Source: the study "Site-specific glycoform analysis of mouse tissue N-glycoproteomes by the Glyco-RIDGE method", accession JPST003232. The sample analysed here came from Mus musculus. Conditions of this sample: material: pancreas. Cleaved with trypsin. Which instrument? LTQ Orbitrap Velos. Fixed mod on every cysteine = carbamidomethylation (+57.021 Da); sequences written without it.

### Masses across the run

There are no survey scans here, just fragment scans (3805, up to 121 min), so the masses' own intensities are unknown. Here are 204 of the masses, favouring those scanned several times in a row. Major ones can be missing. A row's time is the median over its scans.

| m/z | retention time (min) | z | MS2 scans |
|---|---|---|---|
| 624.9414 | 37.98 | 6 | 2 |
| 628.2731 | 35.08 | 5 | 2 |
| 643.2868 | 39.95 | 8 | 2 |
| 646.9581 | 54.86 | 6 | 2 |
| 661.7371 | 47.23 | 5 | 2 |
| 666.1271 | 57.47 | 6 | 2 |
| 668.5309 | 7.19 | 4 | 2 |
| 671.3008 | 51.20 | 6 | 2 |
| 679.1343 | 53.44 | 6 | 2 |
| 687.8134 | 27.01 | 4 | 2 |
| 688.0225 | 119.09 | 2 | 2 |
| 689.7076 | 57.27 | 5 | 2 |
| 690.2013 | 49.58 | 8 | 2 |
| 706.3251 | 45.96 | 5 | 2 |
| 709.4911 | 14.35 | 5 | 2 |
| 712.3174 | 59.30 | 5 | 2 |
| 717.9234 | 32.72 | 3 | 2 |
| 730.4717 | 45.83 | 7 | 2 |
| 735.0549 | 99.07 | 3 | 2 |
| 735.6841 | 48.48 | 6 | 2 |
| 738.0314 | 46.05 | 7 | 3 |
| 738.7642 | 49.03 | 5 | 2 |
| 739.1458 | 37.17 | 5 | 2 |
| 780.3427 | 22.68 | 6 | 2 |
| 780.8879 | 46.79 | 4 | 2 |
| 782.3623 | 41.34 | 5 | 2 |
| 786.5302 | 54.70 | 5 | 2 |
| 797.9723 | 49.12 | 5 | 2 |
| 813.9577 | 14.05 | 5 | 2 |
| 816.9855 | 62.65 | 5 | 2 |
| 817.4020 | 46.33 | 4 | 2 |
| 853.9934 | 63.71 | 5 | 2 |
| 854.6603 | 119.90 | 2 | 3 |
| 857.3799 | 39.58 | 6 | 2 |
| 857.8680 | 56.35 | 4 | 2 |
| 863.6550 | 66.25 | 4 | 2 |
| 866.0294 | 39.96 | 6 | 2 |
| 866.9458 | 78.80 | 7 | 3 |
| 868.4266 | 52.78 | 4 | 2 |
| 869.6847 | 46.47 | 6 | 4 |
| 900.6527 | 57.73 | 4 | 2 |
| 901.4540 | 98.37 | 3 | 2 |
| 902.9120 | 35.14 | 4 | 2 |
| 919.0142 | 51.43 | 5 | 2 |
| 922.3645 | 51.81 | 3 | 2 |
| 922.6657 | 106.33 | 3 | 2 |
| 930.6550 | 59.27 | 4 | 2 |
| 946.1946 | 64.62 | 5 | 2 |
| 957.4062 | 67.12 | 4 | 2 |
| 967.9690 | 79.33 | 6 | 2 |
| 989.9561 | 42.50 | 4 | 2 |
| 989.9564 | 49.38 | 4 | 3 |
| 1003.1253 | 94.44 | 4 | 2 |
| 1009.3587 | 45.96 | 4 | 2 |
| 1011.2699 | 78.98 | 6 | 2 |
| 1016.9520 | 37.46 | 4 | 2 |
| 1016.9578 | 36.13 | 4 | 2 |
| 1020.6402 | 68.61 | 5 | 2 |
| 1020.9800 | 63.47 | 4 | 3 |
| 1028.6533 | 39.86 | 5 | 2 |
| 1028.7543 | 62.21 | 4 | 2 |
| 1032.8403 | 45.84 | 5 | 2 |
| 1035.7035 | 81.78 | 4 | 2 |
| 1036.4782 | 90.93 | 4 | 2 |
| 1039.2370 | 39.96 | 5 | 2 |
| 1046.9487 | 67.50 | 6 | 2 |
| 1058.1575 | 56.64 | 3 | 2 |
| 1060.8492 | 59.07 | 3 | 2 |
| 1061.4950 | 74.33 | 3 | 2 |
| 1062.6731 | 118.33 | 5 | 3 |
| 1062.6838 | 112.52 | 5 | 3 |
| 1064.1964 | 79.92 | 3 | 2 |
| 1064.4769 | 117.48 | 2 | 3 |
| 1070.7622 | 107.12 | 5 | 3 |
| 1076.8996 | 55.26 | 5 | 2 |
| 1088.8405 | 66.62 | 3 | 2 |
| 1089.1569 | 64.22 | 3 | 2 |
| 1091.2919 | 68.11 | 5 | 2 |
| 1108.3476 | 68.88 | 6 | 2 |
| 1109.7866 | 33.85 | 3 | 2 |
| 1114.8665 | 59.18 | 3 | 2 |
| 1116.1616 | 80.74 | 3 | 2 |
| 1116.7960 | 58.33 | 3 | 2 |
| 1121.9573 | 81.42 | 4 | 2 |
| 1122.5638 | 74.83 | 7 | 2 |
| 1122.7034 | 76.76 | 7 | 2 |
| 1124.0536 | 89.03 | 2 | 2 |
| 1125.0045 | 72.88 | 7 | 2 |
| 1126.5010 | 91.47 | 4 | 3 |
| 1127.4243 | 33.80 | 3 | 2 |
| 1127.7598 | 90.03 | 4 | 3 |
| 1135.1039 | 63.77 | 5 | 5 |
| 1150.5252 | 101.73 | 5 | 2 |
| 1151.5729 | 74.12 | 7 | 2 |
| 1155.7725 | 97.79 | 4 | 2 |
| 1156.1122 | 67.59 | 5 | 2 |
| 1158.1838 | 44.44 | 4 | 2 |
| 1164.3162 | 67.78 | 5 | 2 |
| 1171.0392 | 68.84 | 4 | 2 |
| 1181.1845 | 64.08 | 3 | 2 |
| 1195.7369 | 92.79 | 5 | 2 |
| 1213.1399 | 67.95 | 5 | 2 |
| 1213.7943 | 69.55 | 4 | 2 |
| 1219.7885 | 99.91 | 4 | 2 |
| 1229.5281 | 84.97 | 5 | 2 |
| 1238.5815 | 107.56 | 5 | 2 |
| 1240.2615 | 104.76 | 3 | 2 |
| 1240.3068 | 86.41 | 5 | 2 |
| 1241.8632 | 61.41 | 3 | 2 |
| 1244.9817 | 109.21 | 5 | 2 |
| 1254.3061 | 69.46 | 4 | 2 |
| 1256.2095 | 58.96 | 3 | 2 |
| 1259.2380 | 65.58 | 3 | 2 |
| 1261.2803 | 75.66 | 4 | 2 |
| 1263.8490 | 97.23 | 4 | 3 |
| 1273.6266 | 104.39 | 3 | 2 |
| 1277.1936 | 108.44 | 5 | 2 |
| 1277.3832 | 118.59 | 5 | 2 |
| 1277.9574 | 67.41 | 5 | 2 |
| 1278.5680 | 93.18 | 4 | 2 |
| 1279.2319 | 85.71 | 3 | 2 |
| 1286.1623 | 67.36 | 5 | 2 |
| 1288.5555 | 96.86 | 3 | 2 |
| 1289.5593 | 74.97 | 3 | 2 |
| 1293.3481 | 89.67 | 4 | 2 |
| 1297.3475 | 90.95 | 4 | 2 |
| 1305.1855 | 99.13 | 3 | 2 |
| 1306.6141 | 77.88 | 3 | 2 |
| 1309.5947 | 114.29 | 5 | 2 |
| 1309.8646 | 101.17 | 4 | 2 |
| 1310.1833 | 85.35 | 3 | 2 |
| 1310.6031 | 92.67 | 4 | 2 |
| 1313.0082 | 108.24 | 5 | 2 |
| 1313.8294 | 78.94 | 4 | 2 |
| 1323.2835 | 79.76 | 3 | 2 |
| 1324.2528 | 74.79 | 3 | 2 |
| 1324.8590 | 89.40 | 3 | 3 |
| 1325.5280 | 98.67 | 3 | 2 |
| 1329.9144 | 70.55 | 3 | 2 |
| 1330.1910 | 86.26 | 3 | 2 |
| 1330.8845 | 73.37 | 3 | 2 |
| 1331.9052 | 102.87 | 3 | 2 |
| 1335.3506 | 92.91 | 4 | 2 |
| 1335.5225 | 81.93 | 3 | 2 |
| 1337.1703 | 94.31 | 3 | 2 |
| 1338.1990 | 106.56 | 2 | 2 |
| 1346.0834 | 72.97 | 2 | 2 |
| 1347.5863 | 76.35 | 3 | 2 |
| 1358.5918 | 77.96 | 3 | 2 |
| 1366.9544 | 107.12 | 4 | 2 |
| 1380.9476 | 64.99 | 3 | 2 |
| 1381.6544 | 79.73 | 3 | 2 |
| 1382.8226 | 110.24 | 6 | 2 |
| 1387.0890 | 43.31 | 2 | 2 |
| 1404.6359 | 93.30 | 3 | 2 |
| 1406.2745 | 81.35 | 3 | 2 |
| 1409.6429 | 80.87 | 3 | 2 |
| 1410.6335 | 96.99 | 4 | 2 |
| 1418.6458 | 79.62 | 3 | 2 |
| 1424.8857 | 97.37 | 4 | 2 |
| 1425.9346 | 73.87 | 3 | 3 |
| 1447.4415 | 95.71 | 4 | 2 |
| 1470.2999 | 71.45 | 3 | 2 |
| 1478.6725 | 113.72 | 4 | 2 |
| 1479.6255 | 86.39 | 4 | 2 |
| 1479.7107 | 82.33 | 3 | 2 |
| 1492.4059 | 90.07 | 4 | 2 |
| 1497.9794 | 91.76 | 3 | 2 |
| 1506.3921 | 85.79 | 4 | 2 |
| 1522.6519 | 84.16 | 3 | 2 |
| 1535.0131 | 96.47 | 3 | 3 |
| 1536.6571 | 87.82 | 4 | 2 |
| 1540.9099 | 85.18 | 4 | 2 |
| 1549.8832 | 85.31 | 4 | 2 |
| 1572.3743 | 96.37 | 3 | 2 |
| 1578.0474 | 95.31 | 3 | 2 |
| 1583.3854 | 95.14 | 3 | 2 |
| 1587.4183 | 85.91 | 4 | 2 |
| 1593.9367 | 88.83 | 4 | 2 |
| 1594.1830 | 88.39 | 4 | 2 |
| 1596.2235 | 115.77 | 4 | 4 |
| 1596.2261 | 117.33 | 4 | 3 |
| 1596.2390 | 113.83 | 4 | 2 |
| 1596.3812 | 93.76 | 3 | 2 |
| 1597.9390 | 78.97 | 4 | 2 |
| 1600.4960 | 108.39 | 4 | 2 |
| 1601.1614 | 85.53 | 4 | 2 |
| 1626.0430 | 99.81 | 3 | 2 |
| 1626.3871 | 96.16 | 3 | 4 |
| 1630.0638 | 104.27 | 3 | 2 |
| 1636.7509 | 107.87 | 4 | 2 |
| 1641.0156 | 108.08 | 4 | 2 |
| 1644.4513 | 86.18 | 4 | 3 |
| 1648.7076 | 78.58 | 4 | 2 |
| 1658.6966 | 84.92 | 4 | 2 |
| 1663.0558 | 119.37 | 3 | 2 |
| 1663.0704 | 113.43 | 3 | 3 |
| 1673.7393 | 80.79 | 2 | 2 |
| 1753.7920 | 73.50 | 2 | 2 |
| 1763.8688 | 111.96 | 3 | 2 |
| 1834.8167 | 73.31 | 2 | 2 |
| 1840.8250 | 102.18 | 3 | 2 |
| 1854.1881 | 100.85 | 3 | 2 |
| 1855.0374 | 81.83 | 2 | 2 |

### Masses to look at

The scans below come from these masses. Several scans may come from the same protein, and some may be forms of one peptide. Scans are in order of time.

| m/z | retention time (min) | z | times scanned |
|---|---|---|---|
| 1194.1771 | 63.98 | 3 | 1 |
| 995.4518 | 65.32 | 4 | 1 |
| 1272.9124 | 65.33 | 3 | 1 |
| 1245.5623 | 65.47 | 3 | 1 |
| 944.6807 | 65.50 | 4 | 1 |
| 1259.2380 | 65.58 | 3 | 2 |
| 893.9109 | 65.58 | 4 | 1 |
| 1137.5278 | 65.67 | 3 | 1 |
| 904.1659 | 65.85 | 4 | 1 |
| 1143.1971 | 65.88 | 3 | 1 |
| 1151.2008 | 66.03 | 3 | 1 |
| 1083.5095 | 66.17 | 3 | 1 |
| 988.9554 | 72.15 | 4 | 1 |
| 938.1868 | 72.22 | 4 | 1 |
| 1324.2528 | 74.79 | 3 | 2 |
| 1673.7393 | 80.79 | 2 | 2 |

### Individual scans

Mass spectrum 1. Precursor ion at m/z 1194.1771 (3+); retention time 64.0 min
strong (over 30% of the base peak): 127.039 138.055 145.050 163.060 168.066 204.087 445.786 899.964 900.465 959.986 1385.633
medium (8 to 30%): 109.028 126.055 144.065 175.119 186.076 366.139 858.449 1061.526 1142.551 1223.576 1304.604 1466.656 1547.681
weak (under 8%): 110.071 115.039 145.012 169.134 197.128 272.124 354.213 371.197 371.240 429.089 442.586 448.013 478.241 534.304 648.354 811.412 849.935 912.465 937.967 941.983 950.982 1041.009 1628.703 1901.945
Ranked matches:
1. GTYRVN(HexNAc2Hex9)ITYNYPVR | 0.90
Annotated peaks:
| m/z | ion |
|---|---|
| 138.055 | oxonium HexNAc fragment |
| 144.065 | oxonium HexNAc fragment |
| 168.066 | oxonium HexNAc-2H2O |
| 169.134 | int(PV-CO) |
| 175.119 | y1 |
| 186.076 | oxonium HexNAc-H2O |
| 197.128 | int(PV) |
| 204.087 | oxonium HexNAc |
| 354.213 | y3-NH3 |
| 366.139 | oxonium HexHexNAc |
| 371.240 | y3 |
| 478.241 | b4 |
| 534.304 | y4 |
| 648.354 | y5 |
| 811.412 | y6 |
| 858.449 | Y0²⁺ |
| 912.465 | y7 |
| 959.986 | Y1²⁺ |
| 1061.526 | Y2²⁺ |
| 1142.551 | Y3²⁺ |
| 1223.576 | Y4²⁺ |
| 1304.604 | Y5²⁺ |

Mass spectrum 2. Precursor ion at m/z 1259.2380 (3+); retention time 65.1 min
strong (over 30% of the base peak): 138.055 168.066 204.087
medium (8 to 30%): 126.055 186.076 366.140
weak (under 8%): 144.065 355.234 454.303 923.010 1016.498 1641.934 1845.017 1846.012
Ranked matches: no peptide assigned

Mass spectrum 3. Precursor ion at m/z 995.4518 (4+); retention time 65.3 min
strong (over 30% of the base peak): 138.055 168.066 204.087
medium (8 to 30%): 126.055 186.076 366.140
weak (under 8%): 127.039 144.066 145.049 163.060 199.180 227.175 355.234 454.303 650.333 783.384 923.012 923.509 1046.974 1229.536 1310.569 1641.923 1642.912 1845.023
Ranked matches:
1. LLQVVYLHSNNITK plus an N-glycan near 2337 Da; its composition is open | 0.90
Annotated peaks:
| m/z | ion |
|---|---|
| 138.055 | oxonium HexNAc fragment |
| 144.066 | oxonium HexNAc fragment |
| 168.066 | oxonium HexNAc-2H2O |
| 186.076 | oxonium HexNAc-H2O |
| 199.180 | a2 |
| 204.087 | oxonium HexNAc |
| 227.175 | b2 |
| 355.234 | b3 |
| 366.140 | oxonium HexHexNAc |
| 454.303 | b4 |
| 923.012 | Y1²⁺ |
| 923.509 | Y1²⁺ isotope |
| 1641.923 | Y0 |
| 1642.912 | Y0 isotope |
| 1845.023 | Y1 |

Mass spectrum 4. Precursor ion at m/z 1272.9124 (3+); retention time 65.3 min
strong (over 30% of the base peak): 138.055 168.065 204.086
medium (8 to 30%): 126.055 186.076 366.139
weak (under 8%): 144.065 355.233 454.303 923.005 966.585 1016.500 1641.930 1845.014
Ranked matches:
1. LLQVVYLHSNNITK, glycosylated (about 2175 Da of glycan, composition uncertain) | 0.90
Annotated peaks:
| m/z | ion |
|---|---|
| 138.055 | oxonium HexNAc fragment |
| 144.065 | oxonium HexNAc fragment |
| 168.065 | oxonium HexNAc-2H2O |
| 186.076 | oxonium HexNAc-H2O |
| 204.086 | oxonium HexNAc |
| 355.233 | b3 |
| 366.139 | oxonium HexHexNAc |
| 454.303 | b4 |
| 923.005 | Y1²⁺ |
| 966.585 | b8 |
| 1641.930 | Y0 |
| 1845.014 | Y1 |

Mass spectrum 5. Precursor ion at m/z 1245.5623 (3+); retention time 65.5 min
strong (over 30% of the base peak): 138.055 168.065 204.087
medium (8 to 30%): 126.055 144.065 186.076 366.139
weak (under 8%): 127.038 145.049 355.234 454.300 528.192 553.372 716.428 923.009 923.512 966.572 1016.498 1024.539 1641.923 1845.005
Ranked matches:
1. LLQVVYLHSNNITK, glycosylated (about 2093 Da of glycan, composition uncertain) | 0.90
Annotated peaks:
| m/z | ion |
|---|---|
| 138.055 | oxonium HexNAc fragment |
| 144.065 | oxonium HexNAc fragment |
| 168.065 | oxonium HexNAc-2H2O |
| 186.076 | oxonium HexNAc-H2O |
| 204.087 | oxonium HexNAc |
| 355.234 | b3 |
| 366.139 | oxonium HexHexNAc |
| 454.300 | b4 |
| 528.192 | oxonium Hex2HexNAc |
| 553.372 | b5 |
| 716.428 | b6 |
| 923.009 | Y1²⁺ |
| 923.512 | Y1²⁺ isotope |
| 966.572 | b8 |
| 1024.539 | Y2²⁺ |
| 1641.923 | Y0 |
| 1845.005 | Y1 |

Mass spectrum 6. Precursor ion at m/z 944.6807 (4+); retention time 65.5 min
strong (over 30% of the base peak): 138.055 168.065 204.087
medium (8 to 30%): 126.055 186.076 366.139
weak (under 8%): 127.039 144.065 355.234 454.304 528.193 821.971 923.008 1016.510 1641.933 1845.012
Ranked matches: not identified

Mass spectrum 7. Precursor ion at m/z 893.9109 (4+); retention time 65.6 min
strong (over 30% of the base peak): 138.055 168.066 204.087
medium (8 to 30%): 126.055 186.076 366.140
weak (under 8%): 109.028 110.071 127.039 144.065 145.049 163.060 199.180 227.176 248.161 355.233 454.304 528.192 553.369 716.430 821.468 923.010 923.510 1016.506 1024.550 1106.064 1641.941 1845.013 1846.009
Ranked matches:
1. LLQVVYLHSNNITK carrying about 1931 Da of N-glycan of unsettled composition | 0.90
Annotated peaks:
| m/z | ion |
|---|---|
| 110.071 | imm(H) |
| 138.055 | oxonium HexNAc fragment |
| 144.065 | oxonium HexNAc fragment |
| 168.066 | oxonium HexNAc-2H2O |
| 186.076 | oxonium HexNAc-H2O |
| 199.180 | a2 |
| 204.087 | oxonium HexNAc |
| 227.176 | b2 |
| 248.161 | y2 |
| 355.233 | b3 |
| 366.140 | oxonium HexHexNAc |
| 454.304 | b4 |
| 528.192 | oxonium Hex2HexNAc |
| 553.369 | b5 |
| 716.430 | b6 |
| 821.468 | Y0²⁺ |
| 923.010 | Y1²⁺ |
| 923.510 | Y1²⁺ isotope |
| 1024.550 | Y2²⁺ |
| 1641.941 | Y0 |
| 1845.013 | Y1 |
| 1846.009 | Y1 isotope |

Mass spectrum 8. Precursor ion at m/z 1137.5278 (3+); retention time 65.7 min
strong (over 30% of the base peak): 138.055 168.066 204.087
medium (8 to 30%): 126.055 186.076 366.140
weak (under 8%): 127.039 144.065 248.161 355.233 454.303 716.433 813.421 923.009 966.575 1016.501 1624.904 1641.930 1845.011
Ranked matches:
1. LLQVVYLHSNNITK with an N-glycan of about 1769 Da, composition not settled | 0.90
Annotated peaks:
| m/z | ion |
|---|---|
| 138.055 | oxonium HexNAc fragment |
| 144.065 | oxonium HexNAc fragment |
| 168.066 | oxonium HexNAc-2H2O |
| 186.076 | oxonium HexNAc-H2O |
| 204.087 | oxonium HexNAc |
| 248.161 | y2 |
| 355.233 | b3 |
| 366.140 | oxonium HexHexNAc |
| 454.303 | b4 |
| 716.433 | b6 |
| 813.421 | y7 |
| 923.009 | Y1²⁺ |
| 966.575 | b8 |
| 1641.930 | Y0 |
| 1845.011 | Y1 |

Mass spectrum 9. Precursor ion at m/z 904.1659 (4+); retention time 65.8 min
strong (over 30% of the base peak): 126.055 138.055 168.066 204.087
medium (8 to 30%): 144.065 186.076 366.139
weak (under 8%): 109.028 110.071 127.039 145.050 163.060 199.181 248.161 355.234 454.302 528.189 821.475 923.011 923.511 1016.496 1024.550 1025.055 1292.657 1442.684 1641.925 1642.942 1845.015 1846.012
Ranked matches:
1. LLQVVYLHSNNITK, glycosylated (about 1972 Da of glycan, composition uncertain) | 0.90
Annotated peaks:
| m/z | ion |
|---|---|
| 110.071 | imm(H) |
| 138.055 | oxonium HexNAc fragment |
| 144.065 | oxonium HexNAc fragment |
| 168.066 | oxonium HexNAc-2H2O |
| 186.076 | oxonium HexNAc-H2O |
| 199.181 | a2 |
| 204.087 | oxonium HexNAc |
| 248.161 | y2 |
| 355.234 | b3 |
| 366.139 | oxonium HexHexNAc |
| 454.302 | b4 |
| 528.189 | oxonium Hex2HexNAc |
| 821.475 | Y0²⁺ |
| 923.011 | Y1²⁺ |
| 923.511 | Y1²⁺ isotope |
| 1024.550 | Y2²⁺ |
| 1025.055 | Y2²⁺ isotope |
| 1641.925 | Y0 |
| 1642.942 | Y0 isotope |
| 1845.015 | Y1 |
| 1846.012 | Y1 isotope |

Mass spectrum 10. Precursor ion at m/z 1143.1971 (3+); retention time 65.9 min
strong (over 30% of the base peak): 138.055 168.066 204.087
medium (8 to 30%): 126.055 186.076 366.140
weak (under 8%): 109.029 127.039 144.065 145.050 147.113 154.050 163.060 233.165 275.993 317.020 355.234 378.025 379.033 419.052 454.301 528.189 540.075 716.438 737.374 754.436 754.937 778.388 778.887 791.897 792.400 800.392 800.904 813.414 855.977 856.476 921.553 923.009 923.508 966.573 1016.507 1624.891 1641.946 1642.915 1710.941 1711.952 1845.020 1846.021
Ranked matches:
1. LLQVVYLHSNN(HexNAc4Hex6)ITK picked at isotope +1 | 0.90
Annotated peaks:
| m/z | ion |
|---|---|
| 138.055 | oxonium HexNAc fragment |
| 144.065 | oxonium HexNAc fragment |
| 147.113 | y1 |
| 168.066 | oxonium HexNAc-2H2O |
| 186.076 | oxonium HexNAc-H2O |
| 204.087 | oxonium HexNAc |
| 355.234 | b3 |
| 366.140 | oxonium HexHexNAc |
| 454.301 | b4 |
| 528.189 | oxonium Hex2HexNAc |
| 716.438 | b6 |
| 813.414 | y7 |
| 923.009 | Y1²⁺ |
| 923.508 | Y1²⁺ isotope |
| 966.573 | b8 |
| 1641.946 | Y0 |
| 1845.020 | Y1 |
| 1846.021 | Y1 isotope |

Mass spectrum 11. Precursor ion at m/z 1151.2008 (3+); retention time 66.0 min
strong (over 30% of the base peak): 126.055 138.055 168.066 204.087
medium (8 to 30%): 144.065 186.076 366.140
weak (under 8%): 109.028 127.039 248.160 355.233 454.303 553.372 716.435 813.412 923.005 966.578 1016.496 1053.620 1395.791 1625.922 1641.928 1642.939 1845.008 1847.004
Ranked matches:
1. LLQVVYLHSNNITK with an N-glycan of about 1810 Da, composition not settled | 0.90
Annotated peaks:
| m/z | ion |
|---|---|
| 138.055 | oxonium HexNAc fragment |
| 144.065 | oxonium HexNAc fragment |
| 168.066 | oxonium HexNAc-2H2O |
| 186.076 | oxonium HexNAc-H2O |
| 204.087 | oxonium HexNAc |
| 248.160 | y2 |
| 355.233 | b3 |
| 366.140 | oxonium HexHexNAc |
| 454.303 | b4 |
| 553.372 | b5 |
| 716.435 | b6 |
| 813.412 | y7 |
| 923.005 | Y1²⁺ |
| 966.578 | b8 |
| 1053.620 | b9 |
| 1641.928 | Y0 |
| 1642.939 | Y0 isotope |
| 1845.008 | Y1 |

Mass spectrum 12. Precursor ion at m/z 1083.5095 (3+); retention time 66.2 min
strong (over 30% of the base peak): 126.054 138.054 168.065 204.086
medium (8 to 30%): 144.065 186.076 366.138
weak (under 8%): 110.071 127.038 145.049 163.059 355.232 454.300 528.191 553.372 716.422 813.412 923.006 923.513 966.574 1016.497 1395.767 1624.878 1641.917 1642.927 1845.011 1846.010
Ranked matches:
1. LLQVVYLHSNNITK with an N-glycan of about 1607 Da, composition not settled | 0.90
Annotated peaks:
| m/z | ion |
|---|---|
| 110.071 | imm(H) |
| 138.054 | oxonium HexNAc fragment |
| 144.065 | oxonium HexNAc fragment |
| 168.065 | oxonium HexNAc-2H2O |
| 186.076 | oxonium HexNAc-H2O |
| 204.086 | oxonium HexNAc |
| 355.232 | b3 |
| 366.138 | oxonium HexHexNAc |
| 454.300 | b4 |
| 528.191 | oxonium Hex2HexNAc |
| 553.372 | b5 |
| 716.422 | b6 |
| 813.412 | y7 |
| 923.006 | Y1²⁺ |
| 923.513 | Y1²⁺ isotope |
| 966.574 | b8 |
| 1641.917 | Y0 |
| 1642.927 | Y0 isotope |
| 1845.011 | Y1 |
| 1846.010 | Y1 isotope |

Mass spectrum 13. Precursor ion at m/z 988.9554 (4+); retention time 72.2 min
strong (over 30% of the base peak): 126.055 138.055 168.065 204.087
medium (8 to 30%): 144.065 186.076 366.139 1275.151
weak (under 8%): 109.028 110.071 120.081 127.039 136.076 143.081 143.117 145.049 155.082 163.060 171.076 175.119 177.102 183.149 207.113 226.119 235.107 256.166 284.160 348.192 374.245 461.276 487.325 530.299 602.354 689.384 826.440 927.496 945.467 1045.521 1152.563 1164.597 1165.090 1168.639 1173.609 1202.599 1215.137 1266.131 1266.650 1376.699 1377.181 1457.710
Ranked matches:
1. SFLLSLAALHDNHTHSDIQVK, glycosylated (about 1607 Da of glycan, composition uncertain) | 0.90
Annotated peaks:
| m/z | ion |
|---|---|
| 110.071 | imm(H) |
| 120.081 | imm(F) |
| 138.055 | oxonium HexNAc fragment |
| 143.081 | int(AA) |
| 144.065 | oxonium HexNAc fragment |
| 168.065 | oxonium HexNAc-2H2O |
| 186.076 | oxonium HexNAc-H2O |
| 204.087 | oxonium HexNAc |
| 207.113 | a2 |
| 235.107 | b2 |
| 256.166 | int(LAA) |
| 348.192 | b3 |
| 366.139 | oxonium HexHexNAc |
| 374.245 | y3 |
| 461.276 | b4 |
| 487.325 | y4 |
| 530.299 | b5-H2O |
| 602.354 | y5 |
| 689.384 | y6 |
| 826.440 | y7 |
| 927.496 | y8 |
| 1168.639 | b11 |
| 1173.609 | Y0²⁺ |
| 1275.151 | Y1²⁺ |
| 1376.699 | Y2²⁺ |
| 1457.710 | Y3²⁺ |

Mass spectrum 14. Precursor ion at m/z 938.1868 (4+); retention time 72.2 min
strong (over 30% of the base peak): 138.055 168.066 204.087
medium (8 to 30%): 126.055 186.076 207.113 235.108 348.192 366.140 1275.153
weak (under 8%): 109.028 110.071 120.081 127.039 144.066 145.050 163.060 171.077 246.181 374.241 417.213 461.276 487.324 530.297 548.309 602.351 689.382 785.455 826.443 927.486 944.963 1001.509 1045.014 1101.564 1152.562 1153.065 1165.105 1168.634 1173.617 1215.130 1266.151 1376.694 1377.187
Ranked matches:
1. SFLLSLAALHDNHTHSDIQVK with an N-glycan of about 1404 Da, composition not settled | 0.90
Annotated peaks:
| m/z | ion |
|---|---|
| 110.071 | imm(H) |
| 120.081 | imm(F) |
| 138.055 | oxonium HexNAc fragment |
| 144.066 | oxonium HexNAc fragment |
| 168.066 | oxonium HexNAc-2H2O |
| 186.076 | oxonium HexNAc-H2O |
| 204.087 | oxonium HexNAc |
| 207.113 | a2 |
| 235.108 | b2 |
| 246.181 | y2 |
| 348.192 | b3 |
| 366.140 | oxonium HexHexNAc |
| 374.241 | y3 |
| 461.276 | b4 |
| 487.324 | y4 |
| 530.297 | b5-H2O |
| 548.309 | b5 |
| 602.351 | y5 |
| 689.382 | y6 |
| 785.455 | b8-H2O |
| 826.443 | y7 |
| 927.486 | y8 |
| 1168.634 | b11 |
| 1173.617 | Y0²⁺ |
| 1275.153 | Y1²⁺ |
| 1376.694 | Y2²⁺ |
| 1377.187 | Y2²⁺ isotope |

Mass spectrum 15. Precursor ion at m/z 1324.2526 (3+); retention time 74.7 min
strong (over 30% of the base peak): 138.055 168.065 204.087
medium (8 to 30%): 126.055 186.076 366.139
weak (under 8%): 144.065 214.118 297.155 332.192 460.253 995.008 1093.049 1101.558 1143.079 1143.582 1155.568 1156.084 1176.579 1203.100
Ranked matches:
1. NVTFWGTPRPLCEALQGQK with an N-glycan of about 1769 Da, composition not settled | 0.90
Annotated peaks:
| m/z | ion |
|---|---|
| 138.055 | oxonium HexNAc fragment |
| 144.065 | oxonium HexNAc fragment |
| 168.065 | oxonium HexNAc-2H2O |
| 186.076 | oxonium HexNAc-H2O |
| 204.087 | oxonium HexNAc |
| 214.118 | b2 |
| 297.155 | b3-H2O |
| 332.192 | y3 |
| 366.139 | oxonium HexHexNAc |
| 460.253 | y4 |
| 995.008 | y17²⁺ |
| 1101.558 | Y0²⁺ |
| 1143.582 | y10 |
| 1203.100 | Y1²⁺ |

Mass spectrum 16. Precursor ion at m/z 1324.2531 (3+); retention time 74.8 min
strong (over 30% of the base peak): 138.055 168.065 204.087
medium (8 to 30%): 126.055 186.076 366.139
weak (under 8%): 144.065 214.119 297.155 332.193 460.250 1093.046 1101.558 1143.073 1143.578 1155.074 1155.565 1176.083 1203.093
Ranked matches:
1. NVTFWGTPRPLCEALQGQK plus an N-glycan near 1769 Da; its composition is open | 0.90
Annotated peaks:
| m/z | ion |
|---|---|
| 138.055 | oxonium HexNAc fragment |
| 144.065 | oxonium HexNAc fragment |
| 168.065 | oxonium HexNAc-2H2O |
| 186.076 | oxonium HexNAc-H2O |
| 204.087 | oxonium HexNAc |
| 214.119 | b2 |
| 297.155 | b3-H2O |
| 332.193 | y3 |
| 366.139 | oxonium HexHexNAc |
| 460.250 | y4 |
| 1101.558 | Y0²⁺ |
| 1143.578 | y10 |
| 1203.093 | Y1²⁺ |

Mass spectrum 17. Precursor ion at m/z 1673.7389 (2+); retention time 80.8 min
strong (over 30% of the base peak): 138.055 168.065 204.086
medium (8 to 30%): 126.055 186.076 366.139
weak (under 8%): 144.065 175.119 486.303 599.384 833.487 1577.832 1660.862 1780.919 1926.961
Ranked matches:
1. MIEN(HexNAc4Hex5Fuc1)GSLSFLPTLR | 0.90
Annotated peaks:
| m/z | ion |
|---|---|
| 138.055 | oxonium HexNAc fragment |
| 144.065 | oxonium HexNAc fragment |
| 168.065 | oxonium HexNAc-2H2O |
| 175.119 | y1 |
| 186.076 | oxonium HexNAc-H2O |
| 204.086 | oxonium HexNAc |
| 366.139 | oxonium HexHexNAc |
| 486.303 | y4 |
| 599.384 | y5 |
| 833.487 | y7 |
| 1577.832 | Y0 |
| 1780.919 | Y1 |
| 1926.961 | Y1+Fuc |

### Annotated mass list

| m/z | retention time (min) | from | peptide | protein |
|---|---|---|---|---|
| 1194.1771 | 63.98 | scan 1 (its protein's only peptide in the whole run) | GTYRVN(HexNAc2Hex9)ITYNYPVR | Tmem30b (rests on one peptide) |
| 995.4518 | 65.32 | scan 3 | LLQVVYLHSNNITK, glycosylated (about 2337 Da of glycan, composition uncertain) | Bgn |
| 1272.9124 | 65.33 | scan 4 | LLQVVYLHSNNITK plus an N-glycan near 2175 Da; its composition is open | Bgn |
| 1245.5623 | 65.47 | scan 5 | LLQVVYLHSNNITK with an N-glycan of about 2093 Da, composition not settled | Bgn |
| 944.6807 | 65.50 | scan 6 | unassigned | - |
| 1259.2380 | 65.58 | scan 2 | unassigned | - |
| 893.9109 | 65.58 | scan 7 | LLQVVYLHSNNITK carrying about 1931 Da of N-glycan of unsettled composition | Bgn |
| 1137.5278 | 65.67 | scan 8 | LLQVVYLHSNNITK plus an N-glycan near 1769 Da; its composition is open | Bgn |
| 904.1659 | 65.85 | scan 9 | LLQVVYLHSNNITK, glycosylated (about 1972 Da of glycan, composition uncertain) | Bgn |
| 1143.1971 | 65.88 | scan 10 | LLQVVYLHSNN(HexNAc4Hex6)ITK picked at isotope +1 | Bgn |
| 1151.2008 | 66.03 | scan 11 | LLQVVYLHSNNITK carrying about 1810 Da of N-glycan of unsettled composition | Bgn |
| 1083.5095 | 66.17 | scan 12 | LLQVVYLHSNNITK with an N-glycan of about 1607 Da, composition not settled | Bgn |
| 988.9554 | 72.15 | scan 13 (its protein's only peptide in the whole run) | SFLLSLAALHDNHTHSDIQVK, glycosylated (about 1607 Da of glycan, composition uncertain) | Pld3 (rests on one peptide) |
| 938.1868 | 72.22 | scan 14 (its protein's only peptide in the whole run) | SFLLSLAALHDNHTHSDIQVK, glycosylated (about 1404 Da of glycan, composition uncertain) | Pld3 (rests on one peptide) |
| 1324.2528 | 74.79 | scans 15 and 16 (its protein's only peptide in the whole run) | NVTFWGTPRPLCEALQGQK plus an N-glycan near 1769 Da; its composition is open | Cfp (rests on one peptide) |
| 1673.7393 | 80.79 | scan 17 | MIEN(HexNAc4Hex5Fuc1)GSLSFLPTLR | Bgn |

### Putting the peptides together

- Scans 3, 4, 5, 7, 8, 9, 10, 11, 12 and 17: 2 peptides of Biglycan (Bgn, P28653). These scans cover residues 268-281 and 302-315 of its 369 residues.